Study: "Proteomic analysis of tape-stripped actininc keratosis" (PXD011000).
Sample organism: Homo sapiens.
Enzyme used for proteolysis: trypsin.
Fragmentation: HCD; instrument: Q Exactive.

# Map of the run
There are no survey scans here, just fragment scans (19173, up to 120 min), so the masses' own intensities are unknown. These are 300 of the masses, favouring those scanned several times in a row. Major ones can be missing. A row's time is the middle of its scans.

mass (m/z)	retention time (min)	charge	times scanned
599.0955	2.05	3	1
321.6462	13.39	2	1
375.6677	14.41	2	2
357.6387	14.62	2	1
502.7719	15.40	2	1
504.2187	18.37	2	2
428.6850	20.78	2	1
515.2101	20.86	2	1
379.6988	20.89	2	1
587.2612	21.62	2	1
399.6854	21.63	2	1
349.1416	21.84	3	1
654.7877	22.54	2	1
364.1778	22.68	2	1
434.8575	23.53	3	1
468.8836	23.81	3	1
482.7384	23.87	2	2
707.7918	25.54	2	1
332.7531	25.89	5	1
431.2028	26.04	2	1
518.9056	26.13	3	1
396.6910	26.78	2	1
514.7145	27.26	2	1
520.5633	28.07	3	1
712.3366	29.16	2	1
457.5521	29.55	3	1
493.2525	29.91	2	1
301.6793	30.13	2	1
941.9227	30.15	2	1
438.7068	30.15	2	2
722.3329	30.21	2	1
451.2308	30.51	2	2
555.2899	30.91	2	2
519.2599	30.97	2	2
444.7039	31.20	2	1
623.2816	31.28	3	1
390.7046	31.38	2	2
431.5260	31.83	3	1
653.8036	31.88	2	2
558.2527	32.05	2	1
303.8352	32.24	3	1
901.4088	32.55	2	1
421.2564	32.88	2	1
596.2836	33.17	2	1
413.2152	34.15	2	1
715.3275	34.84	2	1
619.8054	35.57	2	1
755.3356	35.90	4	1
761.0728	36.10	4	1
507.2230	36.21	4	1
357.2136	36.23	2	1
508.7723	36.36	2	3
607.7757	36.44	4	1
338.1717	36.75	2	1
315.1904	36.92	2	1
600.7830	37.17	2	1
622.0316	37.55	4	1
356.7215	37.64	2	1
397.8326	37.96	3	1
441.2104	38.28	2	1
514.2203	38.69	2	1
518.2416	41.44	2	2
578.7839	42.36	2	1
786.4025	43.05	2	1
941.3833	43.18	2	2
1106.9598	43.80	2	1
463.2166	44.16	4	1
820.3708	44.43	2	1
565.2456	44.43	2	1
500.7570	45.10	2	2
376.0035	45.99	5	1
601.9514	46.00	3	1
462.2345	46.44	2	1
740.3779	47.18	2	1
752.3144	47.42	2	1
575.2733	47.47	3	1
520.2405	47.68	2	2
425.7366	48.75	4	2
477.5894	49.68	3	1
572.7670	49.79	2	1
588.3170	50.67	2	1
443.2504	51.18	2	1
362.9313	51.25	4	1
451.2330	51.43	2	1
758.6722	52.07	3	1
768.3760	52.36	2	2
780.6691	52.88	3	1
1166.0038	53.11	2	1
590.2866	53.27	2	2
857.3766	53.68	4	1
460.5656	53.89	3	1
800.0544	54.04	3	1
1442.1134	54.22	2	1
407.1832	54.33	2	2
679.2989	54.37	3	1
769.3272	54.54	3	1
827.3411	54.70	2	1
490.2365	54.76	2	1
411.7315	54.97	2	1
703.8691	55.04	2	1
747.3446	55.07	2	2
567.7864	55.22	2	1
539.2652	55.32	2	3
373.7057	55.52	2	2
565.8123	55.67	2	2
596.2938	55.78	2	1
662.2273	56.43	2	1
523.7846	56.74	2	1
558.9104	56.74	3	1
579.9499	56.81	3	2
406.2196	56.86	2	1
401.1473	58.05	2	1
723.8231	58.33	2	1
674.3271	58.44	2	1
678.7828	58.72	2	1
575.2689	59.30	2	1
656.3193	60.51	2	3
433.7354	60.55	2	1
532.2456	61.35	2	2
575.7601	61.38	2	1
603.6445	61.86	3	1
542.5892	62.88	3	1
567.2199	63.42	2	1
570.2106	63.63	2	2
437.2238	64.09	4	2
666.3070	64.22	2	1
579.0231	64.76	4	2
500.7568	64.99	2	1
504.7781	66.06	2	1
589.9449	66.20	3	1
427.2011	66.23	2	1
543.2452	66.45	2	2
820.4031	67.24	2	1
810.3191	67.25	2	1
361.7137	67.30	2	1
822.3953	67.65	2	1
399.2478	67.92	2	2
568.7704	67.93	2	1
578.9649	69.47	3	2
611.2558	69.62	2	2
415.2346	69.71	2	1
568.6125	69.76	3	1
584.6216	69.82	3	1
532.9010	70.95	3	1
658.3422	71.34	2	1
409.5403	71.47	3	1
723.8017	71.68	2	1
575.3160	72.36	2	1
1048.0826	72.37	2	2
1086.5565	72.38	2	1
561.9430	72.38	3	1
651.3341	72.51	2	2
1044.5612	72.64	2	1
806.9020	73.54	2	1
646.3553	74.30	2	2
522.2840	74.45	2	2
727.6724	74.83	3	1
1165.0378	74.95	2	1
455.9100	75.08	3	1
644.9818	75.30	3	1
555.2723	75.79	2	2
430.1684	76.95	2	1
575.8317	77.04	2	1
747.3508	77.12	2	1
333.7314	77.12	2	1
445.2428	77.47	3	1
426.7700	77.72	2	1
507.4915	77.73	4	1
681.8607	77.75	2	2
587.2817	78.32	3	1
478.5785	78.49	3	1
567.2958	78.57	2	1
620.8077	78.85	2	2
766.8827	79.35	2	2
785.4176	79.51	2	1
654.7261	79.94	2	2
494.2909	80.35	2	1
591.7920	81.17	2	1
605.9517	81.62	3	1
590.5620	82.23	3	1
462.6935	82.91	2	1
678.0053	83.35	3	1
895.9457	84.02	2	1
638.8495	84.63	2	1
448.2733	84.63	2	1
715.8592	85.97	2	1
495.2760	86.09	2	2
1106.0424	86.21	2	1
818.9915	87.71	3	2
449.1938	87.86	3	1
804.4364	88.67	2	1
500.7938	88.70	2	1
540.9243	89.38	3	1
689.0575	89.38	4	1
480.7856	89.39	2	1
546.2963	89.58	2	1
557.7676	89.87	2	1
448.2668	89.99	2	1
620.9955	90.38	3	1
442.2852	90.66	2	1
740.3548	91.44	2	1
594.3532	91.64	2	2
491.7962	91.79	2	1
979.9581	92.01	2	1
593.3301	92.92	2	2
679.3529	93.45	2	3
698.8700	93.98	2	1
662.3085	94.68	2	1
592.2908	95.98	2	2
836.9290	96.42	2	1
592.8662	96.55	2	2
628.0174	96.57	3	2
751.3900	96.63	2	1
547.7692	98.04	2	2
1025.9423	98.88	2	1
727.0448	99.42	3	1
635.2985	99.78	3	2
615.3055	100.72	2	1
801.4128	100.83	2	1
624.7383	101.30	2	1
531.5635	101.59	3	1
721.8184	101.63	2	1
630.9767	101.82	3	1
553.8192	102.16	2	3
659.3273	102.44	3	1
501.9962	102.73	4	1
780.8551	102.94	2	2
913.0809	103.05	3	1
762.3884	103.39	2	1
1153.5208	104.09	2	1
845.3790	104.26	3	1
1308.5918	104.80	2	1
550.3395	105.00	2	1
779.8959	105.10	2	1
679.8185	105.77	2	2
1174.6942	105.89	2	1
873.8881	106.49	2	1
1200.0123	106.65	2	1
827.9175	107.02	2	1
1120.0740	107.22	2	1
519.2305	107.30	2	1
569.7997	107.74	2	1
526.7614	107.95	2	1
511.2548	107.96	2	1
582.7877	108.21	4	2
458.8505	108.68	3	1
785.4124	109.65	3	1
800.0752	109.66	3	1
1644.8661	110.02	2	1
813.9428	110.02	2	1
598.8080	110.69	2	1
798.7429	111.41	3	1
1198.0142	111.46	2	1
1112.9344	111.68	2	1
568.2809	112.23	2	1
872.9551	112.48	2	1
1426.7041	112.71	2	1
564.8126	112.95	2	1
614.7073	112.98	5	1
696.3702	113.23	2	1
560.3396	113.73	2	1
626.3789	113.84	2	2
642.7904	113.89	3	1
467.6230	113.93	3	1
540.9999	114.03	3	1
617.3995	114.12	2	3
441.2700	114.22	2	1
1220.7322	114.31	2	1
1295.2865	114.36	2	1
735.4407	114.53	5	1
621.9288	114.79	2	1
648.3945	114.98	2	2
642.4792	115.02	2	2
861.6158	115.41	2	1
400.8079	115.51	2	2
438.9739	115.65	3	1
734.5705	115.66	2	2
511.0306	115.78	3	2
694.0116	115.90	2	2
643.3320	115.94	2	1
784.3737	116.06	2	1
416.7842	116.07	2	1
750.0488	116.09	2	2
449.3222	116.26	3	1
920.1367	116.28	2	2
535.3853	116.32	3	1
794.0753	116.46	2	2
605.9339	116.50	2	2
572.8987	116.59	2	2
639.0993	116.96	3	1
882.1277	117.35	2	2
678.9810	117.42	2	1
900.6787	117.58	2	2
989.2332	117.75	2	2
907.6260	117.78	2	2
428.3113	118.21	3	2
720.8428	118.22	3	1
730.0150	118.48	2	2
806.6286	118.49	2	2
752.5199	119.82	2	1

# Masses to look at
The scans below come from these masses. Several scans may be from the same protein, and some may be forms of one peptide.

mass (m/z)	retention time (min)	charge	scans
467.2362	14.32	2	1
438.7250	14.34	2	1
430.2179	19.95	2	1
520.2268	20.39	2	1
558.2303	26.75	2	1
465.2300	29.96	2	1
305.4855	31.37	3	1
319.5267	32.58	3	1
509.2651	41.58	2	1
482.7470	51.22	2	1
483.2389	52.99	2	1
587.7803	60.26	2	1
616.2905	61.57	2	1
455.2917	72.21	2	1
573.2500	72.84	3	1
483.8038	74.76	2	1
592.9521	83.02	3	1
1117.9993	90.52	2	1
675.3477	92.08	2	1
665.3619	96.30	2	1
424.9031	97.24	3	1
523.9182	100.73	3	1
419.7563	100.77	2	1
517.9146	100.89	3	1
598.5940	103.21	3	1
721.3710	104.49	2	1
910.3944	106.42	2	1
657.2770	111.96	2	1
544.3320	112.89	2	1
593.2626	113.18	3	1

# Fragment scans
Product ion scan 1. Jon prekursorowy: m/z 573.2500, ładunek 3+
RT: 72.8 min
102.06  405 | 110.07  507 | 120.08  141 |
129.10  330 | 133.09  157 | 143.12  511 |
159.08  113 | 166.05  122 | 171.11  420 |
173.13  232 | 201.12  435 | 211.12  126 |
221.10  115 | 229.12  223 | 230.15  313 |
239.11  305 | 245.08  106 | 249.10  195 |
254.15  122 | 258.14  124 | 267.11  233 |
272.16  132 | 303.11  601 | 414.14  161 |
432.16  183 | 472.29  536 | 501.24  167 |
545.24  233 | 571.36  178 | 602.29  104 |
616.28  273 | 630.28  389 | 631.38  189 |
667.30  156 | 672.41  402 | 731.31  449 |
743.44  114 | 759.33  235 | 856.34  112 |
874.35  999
Identified fragments: {"874.35": "b8", "303.11": "y2", "110.07": "imm(H)", "731.31": "y6", "201.12": "int DL-CO", "102.06": "imm(E)", "630.28": "b6", "239.11": "y2-CH4SO", "616.28": "y5", "759.33": "b7", "545.24": "y4", "267.11": "int EH", "229.12": "int DL", "249.10": "int EH-H2O", "432.16": "y3", "501.24": "b5", "414.14": "y3-H2O", "667.30": "y6-CH4SO", "211.12": "b2-NH3", "166.05": "y1", "856.34": "b8-H2O", "245.08": "int ED", "602.29": "a6"}
Match: AREGSEEDLDALEHM(+15.99), probability 99%

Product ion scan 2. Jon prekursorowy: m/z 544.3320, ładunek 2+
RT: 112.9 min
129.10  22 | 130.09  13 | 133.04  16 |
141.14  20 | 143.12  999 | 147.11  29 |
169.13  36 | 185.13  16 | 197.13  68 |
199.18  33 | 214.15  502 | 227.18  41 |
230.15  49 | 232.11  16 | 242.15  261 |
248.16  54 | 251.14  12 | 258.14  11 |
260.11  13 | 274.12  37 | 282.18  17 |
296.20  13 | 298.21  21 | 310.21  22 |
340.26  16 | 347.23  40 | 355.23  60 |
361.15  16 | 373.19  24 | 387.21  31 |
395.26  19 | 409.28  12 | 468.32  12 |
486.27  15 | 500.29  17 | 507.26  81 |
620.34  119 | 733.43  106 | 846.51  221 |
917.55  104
Identified fragments: {"143.12": "a1", "214.15": "a2", "242.15": "b2", "846.51": "y7", "620.34": "y5", "733.43": "y6", "917.55": "y8", "507.26": "y4", "355.23": "b3", "248.16": "y2", "230.15": "y2-H2O", "227.18": "int LI", "347.23": "y3", "274.12": "int LC(+57.02)", "199.18": "int LI-CO", "387.21": "int ILC(+57.02)", "147.11": "y1", "373.19": "int LC(+57.02)V", "129.10": "y1-H2O", "298.21": "int ALI", "500.29": "int LILC(+57.02)", "133.04": "imm(C(cam))", "185.13": "int AL", "340.26": "int LIL", "232.11": "int C(+57.02)V-CO", "361.15": "int C(+57.02)VT", "486.27": "int ILC(+57.02)V", "260.11": "int C(+57.02)V", "130.09": "y1-NH3", "468.32": "b4"}
Match: (+57.02)-LALILC(+57.02)VTK, probability 85%

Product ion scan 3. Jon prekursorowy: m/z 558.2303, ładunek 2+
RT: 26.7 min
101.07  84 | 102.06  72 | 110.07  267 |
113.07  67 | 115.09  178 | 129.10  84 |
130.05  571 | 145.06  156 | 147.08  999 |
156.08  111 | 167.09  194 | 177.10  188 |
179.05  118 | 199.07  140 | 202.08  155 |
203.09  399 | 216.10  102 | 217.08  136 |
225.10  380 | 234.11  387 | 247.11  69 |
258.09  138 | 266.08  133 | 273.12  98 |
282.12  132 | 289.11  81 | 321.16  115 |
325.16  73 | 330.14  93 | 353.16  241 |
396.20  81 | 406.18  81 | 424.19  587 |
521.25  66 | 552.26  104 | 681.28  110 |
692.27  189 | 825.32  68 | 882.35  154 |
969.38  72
Identified fragments: {"147.08": "y1", "424.19": "b5", "130.05": "y1-NH3", "234.11": "y2", "225.10": "b2", "110.07": "imm(H)", "353.16": "b4", "692.27": "y7", "145.06": "int SG", "202.08": "int SGG", "882.35": "b10", "258.09": "int PC(+57.02)", "217.08": "y2-NH3", "282.12": "b3", "681.28": "b7", "216.10": "y2-H2O", "273.12": "y3-H2O", "330.14": "y4-H2O", "101.07": "imm(Q)", "406.18": "b5-H2O", "289.11": "int SGGS", "325.16": "a4", "969.38": "b11", "825.32": "b9", "521.25": "b6"}
Match: SHGAAPC(+57.02)SGGSQ, probability 99%

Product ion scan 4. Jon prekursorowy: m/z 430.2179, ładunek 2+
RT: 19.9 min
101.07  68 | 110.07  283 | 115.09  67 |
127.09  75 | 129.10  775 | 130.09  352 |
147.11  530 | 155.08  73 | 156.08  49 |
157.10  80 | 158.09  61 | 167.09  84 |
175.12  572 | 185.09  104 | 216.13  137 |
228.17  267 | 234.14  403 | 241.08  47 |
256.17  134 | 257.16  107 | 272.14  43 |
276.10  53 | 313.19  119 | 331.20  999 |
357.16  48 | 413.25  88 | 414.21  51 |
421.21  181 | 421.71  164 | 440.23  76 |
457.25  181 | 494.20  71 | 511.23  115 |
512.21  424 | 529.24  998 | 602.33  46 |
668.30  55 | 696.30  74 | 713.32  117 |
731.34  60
Identified fragments: {"331.20": "y3", "529.24": "b4", "129.10": "y1-H2O", "147.11": "y1", "512.21": "b4-NH3", "234.14": "y2", "130.09": "y1-NH3", "421.21": "precursor-H2O^2", "421.71": "precursor-NH3^2", "216.13": "y2-H2O", "313.19": "y3-H2O", "713.32": "b6", "511.23": "b4-H2O", "185.09": "int PS", "157.10": "int PS-CO", "696.30": "b6-NH3", "101.07": "a1", "414.21": "b3", "357.16": "b6^2", "241.08": "b2-NH3", "602.33": "y5", "272.14": "int RD"}
Match: QERDPSK, probability 99%

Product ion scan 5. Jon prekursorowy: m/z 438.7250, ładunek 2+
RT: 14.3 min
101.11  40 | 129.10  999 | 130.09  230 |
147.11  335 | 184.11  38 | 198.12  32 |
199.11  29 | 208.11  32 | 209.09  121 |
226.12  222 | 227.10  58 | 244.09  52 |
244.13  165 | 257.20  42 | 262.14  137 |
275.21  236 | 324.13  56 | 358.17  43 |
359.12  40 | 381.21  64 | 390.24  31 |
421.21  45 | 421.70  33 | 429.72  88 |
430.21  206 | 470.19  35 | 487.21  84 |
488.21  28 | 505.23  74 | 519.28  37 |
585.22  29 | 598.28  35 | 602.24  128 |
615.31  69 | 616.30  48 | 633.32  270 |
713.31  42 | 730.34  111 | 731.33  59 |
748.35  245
Identified fragments: {"129.10": "y1-H2O", "147.11": "y1", "633.32": "y5", "275.21": "y2", "130.09": "y1-NH3", "226.12": "b2-H2O", "430.21": "precursor-NH3^2", "244.13": "b2", "602.24": "b5", "730.34": "b6", "429.72": "precursor-H2O^2", "487.21": "b4", "615.31": "y5-H2O", "381.21": "y6^2", "227.10": "b2-NH3", "244.09": "int NE", "616.30": "y5-NH3", "358.17": "b3", "713.31": "b6-NH3", "257.20": "y2-H2O", "101.11": "imm(K)", "359.12": "int NED", "519.28": "y4", "470.19": "b4-NH3", "390.24": "y3", "585.22": "b5-NH3"}
Match: DKNEDKK, probability 90%

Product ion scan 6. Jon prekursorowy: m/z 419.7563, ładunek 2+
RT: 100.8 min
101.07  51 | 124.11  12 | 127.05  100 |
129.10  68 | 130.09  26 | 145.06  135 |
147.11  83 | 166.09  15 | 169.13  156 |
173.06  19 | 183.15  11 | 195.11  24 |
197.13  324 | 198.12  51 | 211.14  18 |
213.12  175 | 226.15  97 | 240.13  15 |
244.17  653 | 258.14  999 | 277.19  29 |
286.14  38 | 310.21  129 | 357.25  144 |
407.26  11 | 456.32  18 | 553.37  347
Identified fragments: {"258.14": "a2", "244.17": "y2", "553.37": "y5", "197.13": "int PV", "169.13": "int PV-CO", "357.25": "y3", "145.06": "a1", "310.21": "int IPV", "226.15": "y2-H2O", "147.11": "y1", "129.10": "y1-H2O", "286.14": "b2", "277.19": "y5^2", "130.09": "y1-NH3", "173.06": "b1", "211.14": "int IP", "456.32": "y4", "183.15": "int IP-CO", "407.26": "int PVLP"}
Match: (+57.02)-DIPVLPK, probability 85%

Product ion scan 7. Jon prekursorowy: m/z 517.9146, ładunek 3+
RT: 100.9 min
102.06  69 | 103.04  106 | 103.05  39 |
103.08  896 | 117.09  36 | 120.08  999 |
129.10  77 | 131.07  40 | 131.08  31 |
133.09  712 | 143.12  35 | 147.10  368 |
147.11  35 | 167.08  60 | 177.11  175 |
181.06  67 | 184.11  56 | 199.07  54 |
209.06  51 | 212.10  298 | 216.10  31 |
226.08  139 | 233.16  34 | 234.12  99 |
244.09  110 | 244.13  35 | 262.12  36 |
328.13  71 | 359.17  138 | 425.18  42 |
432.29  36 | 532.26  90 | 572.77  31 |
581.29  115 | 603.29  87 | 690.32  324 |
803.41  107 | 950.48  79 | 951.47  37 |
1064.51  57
Identified fragments: {"120.08": "imm(F)", "690.32": "y6", "226.08": "b2-H2O", "359.17": "int NFP", "581.29": "y10^2", "244.09": "b2", "803.41": "y7", "532.26": "y4", "603.29": "y5", "950.48": "y8", "129.10": "y1-H2O", "102.06": "a1", "1064.51": "y9", "147.11": "y1", "216.10": "a2", "572.77": "y10-NH3^2"}
Match: ENFPNFLSAC(+57.02)D(-18.01)KK, probability 90%

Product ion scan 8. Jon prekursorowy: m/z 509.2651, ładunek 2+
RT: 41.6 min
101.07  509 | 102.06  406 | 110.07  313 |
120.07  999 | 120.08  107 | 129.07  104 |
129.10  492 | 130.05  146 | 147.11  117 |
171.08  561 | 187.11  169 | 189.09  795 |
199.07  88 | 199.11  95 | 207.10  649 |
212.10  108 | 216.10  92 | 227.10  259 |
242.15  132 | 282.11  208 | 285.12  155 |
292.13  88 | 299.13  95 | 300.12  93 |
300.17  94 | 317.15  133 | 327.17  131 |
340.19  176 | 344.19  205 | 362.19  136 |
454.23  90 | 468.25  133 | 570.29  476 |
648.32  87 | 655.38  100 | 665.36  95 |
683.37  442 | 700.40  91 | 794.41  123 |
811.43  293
Identified fragments: {"120.07": "y1", "189.09": "y2-H2O", "207.10": "y2", "101.07": "imm(Q)", "570.29": "b5", "683.37": "b6", "102.06": "y1-H2O", "811.43": "b7", "227.10": "int PE", "344.19": "b3", "340.19": "int PEI", "317.15": "y3-H2O", "468.25": "int PEIQ", "242.15": "int IQ", "327.17": "b3-NH3", "794.41": "b7-NH3", "212.10": "int NP", "655.38": "a6", "199.11": "int PE-CO", "665.36": "b6-H2O", "216.10": "int TN", "454.23": "int NPEI"}
Match: KTNPEIQST, probability 99%

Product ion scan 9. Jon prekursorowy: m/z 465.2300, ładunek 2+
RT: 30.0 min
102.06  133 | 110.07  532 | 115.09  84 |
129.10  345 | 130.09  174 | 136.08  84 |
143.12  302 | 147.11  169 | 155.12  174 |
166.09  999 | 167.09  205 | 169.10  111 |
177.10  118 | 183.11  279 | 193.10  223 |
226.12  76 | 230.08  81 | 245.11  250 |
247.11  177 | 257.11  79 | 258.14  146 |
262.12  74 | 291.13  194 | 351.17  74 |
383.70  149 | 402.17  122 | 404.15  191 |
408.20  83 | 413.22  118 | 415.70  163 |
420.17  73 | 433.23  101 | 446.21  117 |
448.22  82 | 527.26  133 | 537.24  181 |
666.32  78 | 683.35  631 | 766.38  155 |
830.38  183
Identified fragments: {"683.35": "y6", "110.07": "imm(H)", "129.10": "y1-H2O", "183.11": "b2-CH4SO", "830.38": "y7", "247.11": "b2", "130.09": "y1-NH3", "147.11": "y1", "415.70": "y7^2", "766.38": "y7-CH4SO", "383.70": "y7-CH4SO^2", "258.14": "y2-H2O", "102.06": "imm(E)", "527.26": "y4", "413.22": "y3", "433.23": "precursor-CH4SO^2", "408.20": "int GVNH", "666.32": "y6-NH3"}
Match: VM(+15.99)GVNHEK, probability 99%

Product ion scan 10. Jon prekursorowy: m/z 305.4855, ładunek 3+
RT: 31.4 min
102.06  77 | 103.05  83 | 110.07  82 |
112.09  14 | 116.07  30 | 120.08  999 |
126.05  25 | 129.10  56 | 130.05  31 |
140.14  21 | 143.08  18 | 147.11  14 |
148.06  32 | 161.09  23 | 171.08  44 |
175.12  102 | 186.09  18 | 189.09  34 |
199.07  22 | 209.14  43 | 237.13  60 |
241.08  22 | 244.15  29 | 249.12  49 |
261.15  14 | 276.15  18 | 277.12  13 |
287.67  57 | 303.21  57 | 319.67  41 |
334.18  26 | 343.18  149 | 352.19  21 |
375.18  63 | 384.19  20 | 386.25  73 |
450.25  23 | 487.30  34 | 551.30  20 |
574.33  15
Identified fragments: {"120.08": "imm(F)", "175.12": "y1", "102.06": "imm(E)", "386.25": "y3-CH4SO", "375.18": "y6-H2O^2", "303.21": "y2", "287.67": "y5-CH4SO^2", "249.12": "a2", "171.08": "int ST-H2O", "319.67": "y5^2", "189.09": "int ST", "487.30": "y4-CH4SO", "244.15": "y4-CH4SO^2", "161.09": "int ST-CO", "450.25": "y3", "352.19": "y6-CH4SO^2", "551.30": "y4", "384.19": "y6^2", "276.15": "y4^2", "574.33": "y5-CH4SO", "112.09": "imm(R-NH3)", "277.12": "b2"}
Match: FESTM(+15.99)KR, probability 99%

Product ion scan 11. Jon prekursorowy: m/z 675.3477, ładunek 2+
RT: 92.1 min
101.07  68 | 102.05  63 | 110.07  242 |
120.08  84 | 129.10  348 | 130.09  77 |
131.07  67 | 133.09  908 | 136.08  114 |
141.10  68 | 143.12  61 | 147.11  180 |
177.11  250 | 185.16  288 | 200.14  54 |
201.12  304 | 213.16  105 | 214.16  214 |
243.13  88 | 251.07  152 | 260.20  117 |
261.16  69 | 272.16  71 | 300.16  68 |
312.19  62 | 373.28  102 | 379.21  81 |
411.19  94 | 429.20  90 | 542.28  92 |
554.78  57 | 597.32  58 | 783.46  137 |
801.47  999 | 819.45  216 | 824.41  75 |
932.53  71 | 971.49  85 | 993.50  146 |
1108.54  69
Identified fragments: {"129.10": "y1-H2O", "110.07": "imm(H)", "214.16": "a2", "147.11": "y1", "136.08": "imm(Y)", "971.49": "y8", "120.08": "imm(F)", "379.21": "b3", "130.09": "y1-NH3", "824.41": "y7", "272.16": "int AIS", "261.16": "y2", "1108.54": "y9", "101.07": "a1", "102.05": "imm(E)", "597.32": "b5", "554.78": "y9^2"}
Match: (+57.02)-ALHFAISEYNK, probability 60%

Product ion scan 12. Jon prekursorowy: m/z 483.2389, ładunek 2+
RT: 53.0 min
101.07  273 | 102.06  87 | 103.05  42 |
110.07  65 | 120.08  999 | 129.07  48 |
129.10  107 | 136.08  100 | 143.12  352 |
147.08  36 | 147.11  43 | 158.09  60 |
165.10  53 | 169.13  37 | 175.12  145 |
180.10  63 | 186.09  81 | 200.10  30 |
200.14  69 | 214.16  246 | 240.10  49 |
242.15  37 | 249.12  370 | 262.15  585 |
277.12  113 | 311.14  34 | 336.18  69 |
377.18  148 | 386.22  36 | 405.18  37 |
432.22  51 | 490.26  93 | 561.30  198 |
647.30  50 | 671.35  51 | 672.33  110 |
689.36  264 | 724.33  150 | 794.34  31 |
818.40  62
Identified fragments: {"120.08": "imm(F)", "262.15": "y2", "249.12": "a2", "101.07": "imm(Q)", "689.36": "y6", "561.30": "y5", "377.18": "y3", "175.12": "y1", "277.12": "b2", "672.33": "y6-NH3", "490.26": "y4", "336.18": "y6-H2O^2", "818.40": "y7", "158.09": "y1-NH3", "671.35": "y6-H2O", "405.18": "b3", "200.10": "int QA"}
Match: FQ(+0.98)QAIDSR, probability 99%

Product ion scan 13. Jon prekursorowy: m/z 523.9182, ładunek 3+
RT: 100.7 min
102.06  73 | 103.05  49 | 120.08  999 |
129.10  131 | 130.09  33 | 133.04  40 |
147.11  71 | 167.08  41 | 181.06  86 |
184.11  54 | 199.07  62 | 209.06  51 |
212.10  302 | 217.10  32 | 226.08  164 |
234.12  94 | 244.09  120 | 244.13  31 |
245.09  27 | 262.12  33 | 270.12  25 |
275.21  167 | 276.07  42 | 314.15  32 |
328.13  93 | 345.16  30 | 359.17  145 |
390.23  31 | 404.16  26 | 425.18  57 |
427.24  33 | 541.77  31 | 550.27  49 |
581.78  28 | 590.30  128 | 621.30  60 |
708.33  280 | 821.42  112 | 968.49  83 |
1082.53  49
Compared with scan 7, this peptide measures about 18.01 Da heavier. The peaks in common include that scan's b2 and y1. Moved by the same mass: scan 7's y4 to 550.27, y5 to 621.30, y6 to 708.33, y7 to 821.42, y8 to 968.49.
Identified fragments: {"120.08": "imm(F)", "212.10": "int PN", "708.33": "y6", "275.21": "y2", "226.08": "b2-H2O", "359.17": "int NFP", "129.10": "y1-H2O", "590.30": "y10^2", "244.09": "b2", "821.42": "y7", "234.12": "int NF-CO", "968.49": "y8", "102.06": "a1", "147.11": "y1", "621.30": "y5", "184.11": "int PN-CO", "1082.53": "y9", "550.27": "y4", "276.07": "int C(+57.02)D", "133.04": "imm(C(cam))", "262.12": "int NF", "130.09": "y1-NH3", "541.77": "y9^2", "390.23": "y3", "244.13": "int DK", "581.78": "y10-NH3^2", "404.16": "int C(+57.02)DK"}
Match: ENFPNFLSAC(+57.02)DKK, probability 99%

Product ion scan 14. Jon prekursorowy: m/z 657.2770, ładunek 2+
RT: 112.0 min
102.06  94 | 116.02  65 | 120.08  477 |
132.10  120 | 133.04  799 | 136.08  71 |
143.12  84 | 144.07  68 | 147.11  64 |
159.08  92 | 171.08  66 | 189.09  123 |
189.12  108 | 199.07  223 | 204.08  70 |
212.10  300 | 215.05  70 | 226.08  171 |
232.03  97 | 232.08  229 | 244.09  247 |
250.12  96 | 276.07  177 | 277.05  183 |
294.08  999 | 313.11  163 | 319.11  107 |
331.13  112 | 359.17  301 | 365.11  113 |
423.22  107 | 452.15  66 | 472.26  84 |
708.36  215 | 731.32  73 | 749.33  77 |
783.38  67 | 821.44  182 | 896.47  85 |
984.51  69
Compared with scan 13, the neutral mass is about 256.19 Da lighter. Shared peaks include that scan's b2. Moved by the same mass: that scan's y4 to 294.08 (y2 here), y5 to 365.11 (y3 here), y6 to 452.15 (y4 here).
Identified fragments: {"294.08": "y2", "133.04": "imm(C(cam))", "120.08": "imm(F)", "359.17": "int NFP", "244.09": "b2", "276.07": "y2-H2O", "226.08": "b2-H2O", "365.11": "y3", "319.11": "int SAC(+57.02)", "102.06": "a1", "472.26": "int PNFL", "749.33": "b6", "731.32": "b6-H2O", "452.15": "y4"}
Match: ENFPNFLSAC(+57.02)D, probability 99%

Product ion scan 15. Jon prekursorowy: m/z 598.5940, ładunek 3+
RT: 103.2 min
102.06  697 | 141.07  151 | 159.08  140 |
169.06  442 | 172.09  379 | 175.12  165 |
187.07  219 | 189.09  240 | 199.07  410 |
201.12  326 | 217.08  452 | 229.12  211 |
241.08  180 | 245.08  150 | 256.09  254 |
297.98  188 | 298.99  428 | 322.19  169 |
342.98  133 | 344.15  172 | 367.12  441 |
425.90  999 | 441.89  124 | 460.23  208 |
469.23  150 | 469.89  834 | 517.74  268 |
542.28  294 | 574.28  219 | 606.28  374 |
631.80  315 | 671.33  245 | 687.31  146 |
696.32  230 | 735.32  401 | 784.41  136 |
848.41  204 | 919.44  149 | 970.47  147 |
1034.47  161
Identified fragments: {"102.06": "a1", "217.08": "int SE", "169.06": "b2-H2O", "199.07": "int SE-H2O", "735.32": "y5", "606.28": "y4", "201.12": "int DL-CO", "631.80": "y10^2", "542.28": "y4-CH4SO", "517.74": "y8^2", "256.09": "b3-H2O", "671.33": "y5-CH4SO", "189.09": "int SE-CO", "696.32": "y11^2", "187.07": "b2", "574.28": "y9^2", "229.12": "int DL", "460.23": "y7^2", "848.41": "y6", "344.15": "int DLD", "322.19": "y2", "175.12": "y1", "1034.47": "y8", "245.08": "int ED", "469.23": "y3", "919.44": "y7", "970.47": "y8-CH4SO", "687.31": "y11-H2O^2", "159.08": "a2", "784.41": "y6-CH4SO"}
Match: EGSEEDLDALEHM(+15.99)FR, probability 99%

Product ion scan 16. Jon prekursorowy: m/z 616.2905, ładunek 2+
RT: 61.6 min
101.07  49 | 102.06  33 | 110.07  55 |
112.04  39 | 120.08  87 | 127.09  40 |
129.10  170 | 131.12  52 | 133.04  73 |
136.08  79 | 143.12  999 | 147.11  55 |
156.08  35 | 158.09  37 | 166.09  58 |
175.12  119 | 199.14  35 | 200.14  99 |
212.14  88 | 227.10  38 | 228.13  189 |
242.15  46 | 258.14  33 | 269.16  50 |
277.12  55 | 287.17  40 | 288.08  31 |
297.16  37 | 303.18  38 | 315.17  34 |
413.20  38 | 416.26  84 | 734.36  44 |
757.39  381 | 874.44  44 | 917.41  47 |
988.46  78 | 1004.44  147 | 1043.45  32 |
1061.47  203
Identified fragments: {"143.12": "a1", "757.39": "y6", "1061.47": "y9", "228.13": "b2", "1004.44": "y8", "175.12": "y1", "200.14": "a2", "416.26": "y3", "133.04": "imm(C(cam))", "101.07": "imm(Q)", "917.41": "y7", "242.15": "int QL", "287.17": "a3", "227.10": "int PE", "297.16": "b3-H2O", "158.09": "y1-NH3", "315.17": "b3", "102.06": "imm(E)", "1043.45": "y9-H2O"}
Match: (+57.02)-LGSC(+57.02)PEDQLR, probability 80%

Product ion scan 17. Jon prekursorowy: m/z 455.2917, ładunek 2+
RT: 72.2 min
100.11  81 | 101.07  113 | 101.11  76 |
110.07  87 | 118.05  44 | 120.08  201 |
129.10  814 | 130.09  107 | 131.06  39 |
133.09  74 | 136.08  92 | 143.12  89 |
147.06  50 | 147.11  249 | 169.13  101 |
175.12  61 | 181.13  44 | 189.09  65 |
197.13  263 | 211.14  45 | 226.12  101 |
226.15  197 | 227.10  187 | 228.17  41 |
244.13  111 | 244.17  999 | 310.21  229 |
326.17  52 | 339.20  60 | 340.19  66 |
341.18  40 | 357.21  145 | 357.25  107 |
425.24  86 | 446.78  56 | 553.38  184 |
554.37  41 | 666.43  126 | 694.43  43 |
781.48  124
Relative to scan 6, this peptide measures about 71.07 Da heavier. Shared peaks include scan 6's y1, y2 and y3. Moved by the same mass: scan 6's b1 to 244.13 (b2 here), b2 to 357.21 (b3 here).
Identified fragments: {"244.17": "y2", "129.10": "y1-H2O", "197.13": "int PV", "147.11": "y1", "310.21": "int IPV", "226.15": "y2-H2O", "227.10": "b2-NH3", "357.21": "b3", "781.48": "y7", "244.13": "b2", "130.09": "y1-NH3", "357.25": "y3", "226.12": "b2-H2O", "169.13": "int PV-CO", "425.24": "int DIPV", "101.11": "a1", "340.19": "b3-NH3", "339.20": "b3-H2O", "446.78": "precursor-NH3^2", "326.17": "int DIP", "211.14": "int IP"}
Match: KDIPVLPK, probability 99%

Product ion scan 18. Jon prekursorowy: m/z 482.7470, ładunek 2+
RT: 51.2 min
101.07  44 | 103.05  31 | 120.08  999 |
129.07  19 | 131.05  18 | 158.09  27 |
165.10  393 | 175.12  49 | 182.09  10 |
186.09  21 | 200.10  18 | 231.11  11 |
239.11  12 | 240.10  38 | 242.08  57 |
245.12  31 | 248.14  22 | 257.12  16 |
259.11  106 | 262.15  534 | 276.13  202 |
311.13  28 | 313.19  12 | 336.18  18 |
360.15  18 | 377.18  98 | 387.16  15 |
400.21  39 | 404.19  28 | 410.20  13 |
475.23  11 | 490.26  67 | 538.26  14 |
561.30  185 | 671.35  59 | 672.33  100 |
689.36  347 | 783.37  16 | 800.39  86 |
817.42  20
Against scan 12, the neutral mass is about 0.98 Da lighter. Recurring here: scan 12's y1, y2, y3, y4, y5 and y6. Moved by the same mass: scan 12's b2 to 276.13, b3 to 404.19, y7 to 817.42.
Identified fragments: {"120.08": "imm(F)", "262.15": "y2", "689.36": "y6", "276.13": "b2", "561.30": "y5", "259.11": "b2-NH3", "672.33": "y6-NH3", "377.18": "y3", "800.39": "y7-NH3", "490.26": "y4", "671.35": "y6-H2O", "175.12": "y1", "101.07": "imm(Q)", "400.21": "y7-H2O^2", "245.12": "y2-NH3", "404.19": "b3", "158.09": "y1-NH3", "248.14": "a2", "817.42": "y7", "200.10": "int QA", "360.15": "y3-NH3", "336.18": "y6-H2O^2", "257.12": "int QQ", "387.16": "b3-NH3", "313.19": "int QAI", "475.23": "b4"}
Match: FQQAIDSR, probability 99%

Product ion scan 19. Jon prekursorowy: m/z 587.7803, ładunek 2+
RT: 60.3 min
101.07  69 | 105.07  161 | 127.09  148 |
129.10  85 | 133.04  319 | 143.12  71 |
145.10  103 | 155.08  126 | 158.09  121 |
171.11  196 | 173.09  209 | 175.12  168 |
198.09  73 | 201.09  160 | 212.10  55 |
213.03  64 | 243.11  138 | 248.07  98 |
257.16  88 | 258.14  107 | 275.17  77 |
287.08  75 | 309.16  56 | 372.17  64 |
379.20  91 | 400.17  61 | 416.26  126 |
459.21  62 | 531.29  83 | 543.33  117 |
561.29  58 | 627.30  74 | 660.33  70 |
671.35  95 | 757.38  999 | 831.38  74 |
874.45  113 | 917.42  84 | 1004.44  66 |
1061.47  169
Identified fragments: {"757.38": "y6", "133.04": "imm(C(cam))", "171.11": "b2", "1061.47": "y9", "175.12": "y1", "416.26": "y3", "158.09": "y1-NH3", "258.14": "b3", "248.07": "int SC(+57.02)", "379.20": "y6^2", "917.42": "y7", "531.29": "y4", "143.12": "a2", "660.33": "y5", "101.07": "imm(Q)", "1004.44": "y8", "459.21": "y7^2", "400.17": "b4-H2O"}
Match: LGSC(+57.02)PEDQLR, probability 99%

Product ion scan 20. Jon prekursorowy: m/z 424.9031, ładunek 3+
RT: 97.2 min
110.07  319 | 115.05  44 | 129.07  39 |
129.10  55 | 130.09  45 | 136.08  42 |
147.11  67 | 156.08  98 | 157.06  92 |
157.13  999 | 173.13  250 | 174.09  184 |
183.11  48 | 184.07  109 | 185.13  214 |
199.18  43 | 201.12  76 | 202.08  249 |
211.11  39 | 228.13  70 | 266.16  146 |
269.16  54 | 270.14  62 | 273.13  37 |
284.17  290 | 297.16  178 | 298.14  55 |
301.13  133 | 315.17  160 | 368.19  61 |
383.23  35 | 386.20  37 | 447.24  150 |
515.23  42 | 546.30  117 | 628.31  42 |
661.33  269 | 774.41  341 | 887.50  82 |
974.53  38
Identified fragments: {"157.13": "a2", "774.41": "y6", "110.07": "imm(H)", "284.17": "y2", "661.33": "y5", "173.13": "int SI-CO", "202.08": "int NS", "185.13": "b2", "174.09": "int NS-CO", "297.16": "int LNS-H2O", "315.17": "int LNS", "447.24": "y3", "266.16": "y2-H2O", "301.13": "int YH", "546.30": "y4", "184.07": "int NS-H2O", "887.50": "y7", "201.12": "int SI", "228.13": "int LN", "147.11": "y1", "368.19": "b4-H2O", "129.10": "y1-H2O", "183.11": "int SI-H2O", "130.09": "y1-NH3", "515.23": "int DVYH", "136.08": "imm(Y)", "974.53": "y8", "386.20": "b4", "273.13": "int YH-CO"}
Match: ALNSIIDVYHK, probability 99%

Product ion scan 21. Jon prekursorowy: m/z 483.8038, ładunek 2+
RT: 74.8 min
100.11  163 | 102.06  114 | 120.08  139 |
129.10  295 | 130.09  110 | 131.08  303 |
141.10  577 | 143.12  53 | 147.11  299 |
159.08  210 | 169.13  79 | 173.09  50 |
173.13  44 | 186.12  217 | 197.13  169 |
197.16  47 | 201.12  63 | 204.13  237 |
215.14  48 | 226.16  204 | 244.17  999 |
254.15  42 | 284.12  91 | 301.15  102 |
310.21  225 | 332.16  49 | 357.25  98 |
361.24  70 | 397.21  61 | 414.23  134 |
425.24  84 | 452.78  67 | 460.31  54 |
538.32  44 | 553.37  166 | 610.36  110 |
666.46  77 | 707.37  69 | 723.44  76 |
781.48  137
Compared with scan 17, the neutral mass is about 57.02 Da heavier. The peaks in common include scan 17's y1, y2, y3 and y7. Shifted by that mass: that scan's b2 to 301.15, b3 to 414.23.
Identified fragments: {"244.17": "y2", "147.11": "y1", "129.10": "y1-H2O", "310.21": "int IPV", "186.12": "b1", "226.16": "y2-H2O", "197.13": "int PV", "553.37": "y5", "781.48": "y7", "414.23": "b3", "610.36": "b5", "130.09": "y1-NH3", "301.15": "b2", "357.25": "y3", "284.12": "b2-NH3", "425.24": "int DIPV", "169.13": "int PV-CO", "666.46": "y6", "723.44": "b6", "397.21": "b3-NH3"}
Match: (+57.02)-KDIPVLPK, probability 85%

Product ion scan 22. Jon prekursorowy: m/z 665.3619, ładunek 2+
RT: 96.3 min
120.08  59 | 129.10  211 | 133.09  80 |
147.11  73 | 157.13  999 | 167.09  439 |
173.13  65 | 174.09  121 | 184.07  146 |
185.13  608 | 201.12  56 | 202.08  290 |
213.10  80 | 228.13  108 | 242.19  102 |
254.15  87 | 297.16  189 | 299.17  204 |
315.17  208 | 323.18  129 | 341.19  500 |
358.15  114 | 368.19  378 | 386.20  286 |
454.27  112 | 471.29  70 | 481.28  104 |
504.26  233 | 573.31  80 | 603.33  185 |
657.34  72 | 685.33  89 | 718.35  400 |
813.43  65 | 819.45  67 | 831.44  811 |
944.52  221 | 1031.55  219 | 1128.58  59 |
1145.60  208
Compared with scan 20, the neutral mass is about 57.02 Da heavier. Recurring here: that scan's b2, b4 and y1. Shifted by that mass: that scan's y2 to 341.19, y3 to 504.26, y4 to 603.33, y5 to 718.35, y6 to 831.44.
Identified fragments: {"157.13": "a2", "831.44": "y6", "185.13": "b2", "341.19": "y2", "718.35": "y5", "368.19": "b4-H2O", "202.08": "int NS", "386.20": "b4", "504.26": "y3", "944.52": "y7", "1031.55": "y8", "129.10": "y1-H2O", "1145.60": "y9", "315.17": "int LNS", "299.17": "b3", "297.16": "int LNS-H2O", "603.33": "y4", "184.07": "int NS-H2O", "323.18": "y2-H2O", "174.09": "int NS-CO", "358.15": "int YH(+57.02)", "228.13": "int LN", "481.28": "b5-H2O", "573.31": "y9^2", "147.11": "y1", "173.13": "int SI-CO", "813.43": "y6-H2O", "1128.58": "y9-NH3", "201.12": "int SI"}
Match: ALNSIIDVYH(+57.02)K, probability 90%

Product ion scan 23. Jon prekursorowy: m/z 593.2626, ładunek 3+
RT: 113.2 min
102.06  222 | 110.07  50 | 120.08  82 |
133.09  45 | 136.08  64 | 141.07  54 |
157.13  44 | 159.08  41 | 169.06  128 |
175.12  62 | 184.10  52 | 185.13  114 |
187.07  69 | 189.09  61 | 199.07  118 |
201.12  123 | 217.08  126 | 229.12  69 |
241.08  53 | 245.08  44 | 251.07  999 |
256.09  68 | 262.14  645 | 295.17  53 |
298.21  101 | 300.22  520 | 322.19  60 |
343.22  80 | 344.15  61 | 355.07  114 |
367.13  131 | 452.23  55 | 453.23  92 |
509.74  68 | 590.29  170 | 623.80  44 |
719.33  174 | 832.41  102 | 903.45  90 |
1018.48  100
Compared with scan 15, the neutral mass is about 15.99 Da lighter. The peaks in common include scan 15's b2, y1 and y2. Shifted by that mass: that scan's y3 to 453.23, y4 to 590.29, y5 to 719.33, y6 to 832.41, y7 to 903.45.
Identified fragments: {"102.06": "a1", "719.33": "y5", "590.29": "y4", "169.06": "b2-H2O", "832.41": "y6", "1018.48": "y8", "453.23": "y3", "903.45": "y7", "120.08": "imm(F)", "187.07": "b2", "256.09": "b3-H2O", "509.74": "y8^2", "175.12": "y1", "344.15": "int DLD", "322.19": "y2", "452.23": "y7^2", "110.07": "imm(H)", "623.80": "y10^2", "159.08": "a2"}
Match: EGSEEDLDALEHMFR, probability 99%

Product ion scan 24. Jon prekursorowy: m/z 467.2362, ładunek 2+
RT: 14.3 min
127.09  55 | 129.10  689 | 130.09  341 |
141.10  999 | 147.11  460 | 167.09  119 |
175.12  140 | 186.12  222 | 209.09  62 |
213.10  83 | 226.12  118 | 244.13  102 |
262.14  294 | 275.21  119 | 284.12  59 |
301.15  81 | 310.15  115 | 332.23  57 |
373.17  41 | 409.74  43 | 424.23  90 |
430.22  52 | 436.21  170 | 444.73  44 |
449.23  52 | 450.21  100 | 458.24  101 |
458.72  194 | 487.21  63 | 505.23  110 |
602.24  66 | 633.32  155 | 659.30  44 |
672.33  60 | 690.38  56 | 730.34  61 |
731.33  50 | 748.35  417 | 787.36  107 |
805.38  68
Identified fragments: {"129.10": "y1-H2O", "147.11": "y1", "748.35": "y6", "130.09": "y1-NH3", "262.14": "y2", "186.12": "b1", "458.72": "precursor-NH3^2", "633.32": "y5", "505.23": "y4", "787.36": "b6", "244.13": "y2-H2O", "458.24": "precursor-H2O^2", "301.15": "b2", "487.21": "y4-H2O", "730.34": "y6-H2O", "672.33": "b5", "284.12": "b2-NH3", "731.33": "y6-NH3", "373.17": "y3-H2O"}
Match: (+57.02)-KDKNEDK, probability 70%

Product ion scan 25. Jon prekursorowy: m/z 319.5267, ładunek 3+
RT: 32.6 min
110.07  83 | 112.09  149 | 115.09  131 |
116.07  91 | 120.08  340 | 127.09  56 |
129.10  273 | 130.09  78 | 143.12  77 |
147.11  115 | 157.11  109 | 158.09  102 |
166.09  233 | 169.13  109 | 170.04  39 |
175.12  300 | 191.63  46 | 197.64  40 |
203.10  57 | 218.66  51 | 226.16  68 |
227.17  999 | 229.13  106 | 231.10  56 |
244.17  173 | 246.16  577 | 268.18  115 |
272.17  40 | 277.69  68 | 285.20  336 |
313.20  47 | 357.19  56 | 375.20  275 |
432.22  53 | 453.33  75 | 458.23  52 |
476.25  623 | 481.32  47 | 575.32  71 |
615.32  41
Identified fragments: {"476.25": "y4", "246.16": "y2", "285.20": "b2", "175.12": "y1", "375.20": "y3", "112.09": "imm(R-NH3)", "268.18": "b2-NH3", "157.11": "y1-H2O", "229.13": "y2-NH3", "158.09": "y1-NH3", "453.33": "a4", "575.32": "y5", "226.16": "int KP", "203.10": "int TE-CO", "231.10": "int TE", "357.19": "y3-H2O", "458.23": "y4-H2O", "481.32": "b4", "191.63": "b3^2"}
Match: RKPVTEAR, probability 99%

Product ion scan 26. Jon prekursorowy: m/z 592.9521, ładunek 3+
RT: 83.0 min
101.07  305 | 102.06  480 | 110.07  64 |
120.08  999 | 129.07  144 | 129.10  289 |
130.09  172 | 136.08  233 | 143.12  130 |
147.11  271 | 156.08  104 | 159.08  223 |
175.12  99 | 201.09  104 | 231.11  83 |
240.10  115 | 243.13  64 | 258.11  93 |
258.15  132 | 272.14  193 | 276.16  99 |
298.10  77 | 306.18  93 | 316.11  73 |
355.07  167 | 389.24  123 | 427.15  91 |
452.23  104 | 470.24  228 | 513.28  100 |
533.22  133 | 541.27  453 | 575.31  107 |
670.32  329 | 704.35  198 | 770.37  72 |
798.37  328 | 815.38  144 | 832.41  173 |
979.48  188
Identified fragments: {"120.08": "imm(F)", "102.06": "imm(E)", "541.27": "b5", "670.32": "b6", "798.37": "b7", "101.07": "imm(Q)", "129.10": "y1-H2O", "147.11": "y1", "470.24": "b4", "704.35": "y5", "272.14": "b2", "979.48": "y7", "832.41": "y6", "130.09": "y1-NH3", "815.38": "y6-NH3", "258.15": "y2-H2O", "389.24": "y3", "240.10": "int EQ-H2O", "575.31": "y4", "201.09": "int AE", "452.23": "b4-H2O", "513.28": "a5", "276.16": "y2", "258.11": "int EQ", "298.10": "int EE(+57.02)-H2O", "316.11": "int EE(+57.02)", "243.13": "int LE"}
Match: RDPTAEQFQEE(+57.02)LEK, probability 70% / RDPTAEQFQE(+57.02)ELEK, probability 5%
The doubt is over which residue is modified.

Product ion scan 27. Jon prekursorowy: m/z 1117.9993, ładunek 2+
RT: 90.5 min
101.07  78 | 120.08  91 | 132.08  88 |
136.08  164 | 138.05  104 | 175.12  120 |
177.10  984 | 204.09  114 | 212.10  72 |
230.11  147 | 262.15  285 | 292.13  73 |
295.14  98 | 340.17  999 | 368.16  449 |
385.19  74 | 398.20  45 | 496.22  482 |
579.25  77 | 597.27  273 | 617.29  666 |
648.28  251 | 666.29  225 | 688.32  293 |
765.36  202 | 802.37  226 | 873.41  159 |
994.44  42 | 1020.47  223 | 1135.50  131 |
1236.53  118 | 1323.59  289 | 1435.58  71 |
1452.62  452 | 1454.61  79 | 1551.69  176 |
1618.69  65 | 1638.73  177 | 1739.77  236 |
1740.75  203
Identified fragments: {"340.17": "a2", "177.10": "a1", "617.29": "y5", "496.22": "b3", "1452.62": "y13", "368.16": "b2", "688.32": "y6", "1323.59": "y12", "262.15": "y2", "597.27": "b4", "1739.77": "y16", "802.37": "y7", "666.29": "b5-H2O", "1020.47": "y9", "765.36": "b6-H2O", "1638.73": "y15", "1551.69": "y14", "136.08": "imm(Y)", "873.41": "y8", "230.11": "int QT", "1135.50": "y10", "175.12": "y1", "120.08": "imm(F)", "101.07": "imm(Q)", "579.25": "b4-H2O", "292.13": "int YQ", "212.10": "int QT-H2O", "1618.69": "b14"}
Match: (+57.02)-FYQTSVESTDFANAPEESR, probability 70%

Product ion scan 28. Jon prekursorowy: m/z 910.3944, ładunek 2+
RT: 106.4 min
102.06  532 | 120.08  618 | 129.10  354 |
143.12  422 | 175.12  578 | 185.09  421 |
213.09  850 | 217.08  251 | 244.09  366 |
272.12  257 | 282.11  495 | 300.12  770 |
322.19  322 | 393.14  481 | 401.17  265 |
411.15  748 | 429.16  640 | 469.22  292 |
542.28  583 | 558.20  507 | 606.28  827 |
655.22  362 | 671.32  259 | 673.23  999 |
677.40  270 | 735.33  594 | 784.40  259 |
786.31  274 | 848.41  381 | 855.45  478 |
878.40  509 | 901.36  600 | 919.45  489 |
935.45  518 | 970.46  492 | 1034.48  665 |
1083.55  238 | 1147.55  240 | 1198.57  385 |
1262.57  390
Relative to scan 15, this peptide measures about 26.01 Da heavier. The peaks in common include scan 15's y1, y2, y3, y4, y5, y6, y7 and y8. Shifted by that mass: scan 15's b2 to 213.09.
Identified fragments: {"673.23": "b6", "213.09": "b2", "606.28": "y4", "300.12": "b3", "411.15": "b4-H2O", "1034.48": "y8", "429.16": "b4", "120.08": "imm(F)", "735.33": "y5", "542.28": "y4-CH4SO", "175.12": "y1", "102.06": "imm(E)", "878.40": "precursor-CH4SO^2", "558.20": "b5", "282.11": "b3-H2O", "919.45": "y7", "855.45": "y7-CH4SO", "185.09": "a2", "848.41": "y6", "655.22": "b6-H2O", "322.19": "y2", "469.22": "y3", "786.31": "b7", "401.17": "a4", "671.32": "y5-CH4SO", "272.12": "a3", "217.08": "int SE", "1147.55": "y9"}
Match: (+26.02)-EGSEEDLDALEHM(+15.99)FR, probability 90%

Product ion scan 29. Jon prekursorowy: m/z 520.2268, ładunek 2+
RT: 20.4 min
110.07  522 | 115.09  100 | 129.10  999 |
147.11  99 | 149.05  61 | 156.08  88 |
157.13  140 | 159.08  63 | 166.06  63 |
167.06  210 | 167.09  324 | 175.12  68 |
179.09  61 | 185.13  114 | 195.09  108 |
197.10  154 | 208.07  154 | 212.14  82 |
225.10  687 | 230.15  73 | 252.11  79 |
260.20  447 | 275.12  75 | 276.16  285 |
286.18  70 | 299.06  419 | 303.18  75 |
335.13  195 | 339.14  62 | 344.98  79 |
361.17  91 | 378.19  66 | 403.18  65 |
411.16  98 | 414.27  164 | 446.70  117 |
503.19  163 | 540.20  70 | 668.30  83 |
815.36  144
Identified fragments: {"225.10": "b2", "110.07": "imm(H)", "276.16": "y2", "197.10": "a2", "815.36": "y6", "446.70": "b7^2", "411.16": "b3", "540.20": "b4"}
Match: SHE(+57.02)ESHKE, probability 30% / SHEE(+57.02)SHKE, probability 25% / SHEESH(+57.02)KE, probability 10%
The doubt is over which residue is modified.

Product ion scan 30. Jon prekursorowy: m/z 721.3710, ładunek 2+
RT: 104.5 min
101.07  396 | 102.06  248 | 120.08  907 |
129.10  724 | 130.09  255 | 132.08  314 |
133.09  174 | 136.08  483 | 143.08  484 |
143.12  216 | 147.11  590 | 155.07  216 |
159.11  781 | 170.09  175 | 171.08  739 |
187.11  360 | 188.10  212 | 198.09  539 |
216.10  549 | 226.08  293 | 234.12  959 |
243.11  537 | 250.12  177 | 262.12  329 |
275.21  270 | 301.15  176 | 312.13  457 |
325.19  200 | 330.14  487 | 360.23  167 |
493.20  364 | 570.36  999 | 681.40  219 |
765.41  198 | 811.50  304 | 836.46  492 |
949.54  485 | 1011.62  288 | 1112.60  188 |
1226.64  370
Identified fragments: {"120.08": "imm(F)", "129.10": "y1-H2O", "147.11": "y1", "216.10": "b2", "198.09": "b2-H2O", "836.46": "y7", "330.14": "b3", "949.54": "y8", "136.08": "imm(Y)", "312.13": "b3-H2O", "1226.64": "y10", "493.20": "b4", "275.21": "y2", "130.09": "y1-NH3", "102.06": "imm(E)", "188.10": "a2", "765.41": "y6", "1112.60": "y9"}
Match: (+57.02)-GTNYLADVFEKK, probability 75%

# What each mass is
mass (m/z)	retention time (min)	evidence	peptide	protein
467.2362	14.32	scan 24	(+57.02)-KDKNEDK (uncertain)	S100A7 (or a close relative), if the peptide is right
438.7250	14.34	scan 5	DKNEDKK	S100A7 (or a close relative)
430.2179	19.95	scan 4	QERDPSK	GAPDH
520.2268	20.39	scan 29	SHE(+57.02)ESHKE (only a guess)	S100A8, if the peptide is right
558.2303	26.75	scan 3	SHGAAPC(+57.02)SGGSQ	S100A7 (or a close relative)
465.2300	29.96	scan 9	VM(+15.99)GVNHEK	GAPDH
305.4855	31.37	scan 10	FESTM(+15.99)KR	CASP14
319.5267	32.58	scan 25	RKPVTEAR	LTF
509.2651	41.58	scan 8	KTNPEIQST	CASP14
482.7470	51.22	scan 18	FQQAIDSR	CASP14
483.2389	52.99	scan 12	FQ(+0.98)QAIDSR	CASP14
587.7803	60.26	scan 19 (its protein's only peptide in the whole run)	LGSC(+57.02)PEDQLR	WFDC5 (rests on one peptide)
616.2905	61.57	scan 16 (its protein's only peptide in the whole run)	(+57.02)-LGSC(+57.02)PEDQLR (uncertain)	WFDC5, if the peptide is right (rests on one peptide)
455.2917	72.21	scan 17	KDIPVLPK	MUCL1
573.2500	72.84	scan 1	AREGSEEDLDALEHM(+15.99)	CASP14
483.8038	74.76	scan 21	(+57.02)-KDIPVLPK	MUCL1
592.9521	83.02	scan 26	RDPTAEQFQEE(+57.02)LEK (uncertain)	CASP14, if the peptide is right
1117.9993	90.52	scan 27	(+57.02)-FYQTSVESTDFANAPEESR (uncertain)	SERPINB4, if the peptide is right
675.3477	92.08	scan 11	(+57.02)-ALHFAISEYNK (uncertain)	CST4 (or a close relative), if the peptide is right
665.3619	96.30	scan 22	ALNSIIDVYH(+57.02)K	S100A8
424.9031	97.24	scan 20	ALNSIIDVYHK	S100A8
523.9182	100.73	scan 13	ENFPNFLSAC(+57.02)DKK	S100A7 (or a close relative)
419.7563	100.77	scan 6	(+57.02)-DIPVLPK	MUCL1
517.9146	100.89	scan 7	ENFPNFLSAC(+57.02)D(-18.01)KK	S100A7 (or a close relative)
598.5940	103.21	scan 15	EGSEEDLDALEHM(+15.99)FR	CASP14
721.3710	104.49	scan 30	(+57.02)-GTNYLADVFEKK (uncertain)	S100A7, if the peptide is right
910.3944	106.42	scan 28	(+26.02)-EGSEEDLDALEHM(+15.99)FR	CASP14
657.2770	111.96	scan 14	ENFPNFLSAC(+57.02)D	S100A7 (or a close relative)
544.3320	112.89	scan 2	(+57.02)-LALILC(+57.02)VTK	CASP14
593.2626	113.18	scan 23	EGSEEDLDALEHMFR	CASP14

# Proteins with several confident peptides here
- Scans 1, 2, 8, 10, 12, 15, 18, 23 and 28: 6 peptides of Caspase-14 (CASP14, P31944). These scans cover residues 19-44, 48-54, 68-75 and 226-234 of its 242 residues. Scan 26 may belong here too.
- Scans 3, 5, 7, 13 and 14: 4 peptides of Protein S100-A7 (S100A7, P31151). These scans cover residues 38-50, 63-69 and 90-101 of its 101 residues. Each could also come from a close relative. Scans 24 and 30 may belong here too.
- Scans 4 and 9: 2 peptides of Glyceraldehyde-3-phosphate dehydrogenase (GAPDH, P04406). These scans cover residues 78-84 and 132-139 of its 335 residues.
- Scans 6, 17 and 21: 2 peptides of Mucin-like protein 1 (MUCL1, Q96DR8). These scans cover residues 71-78 of its 90 residues.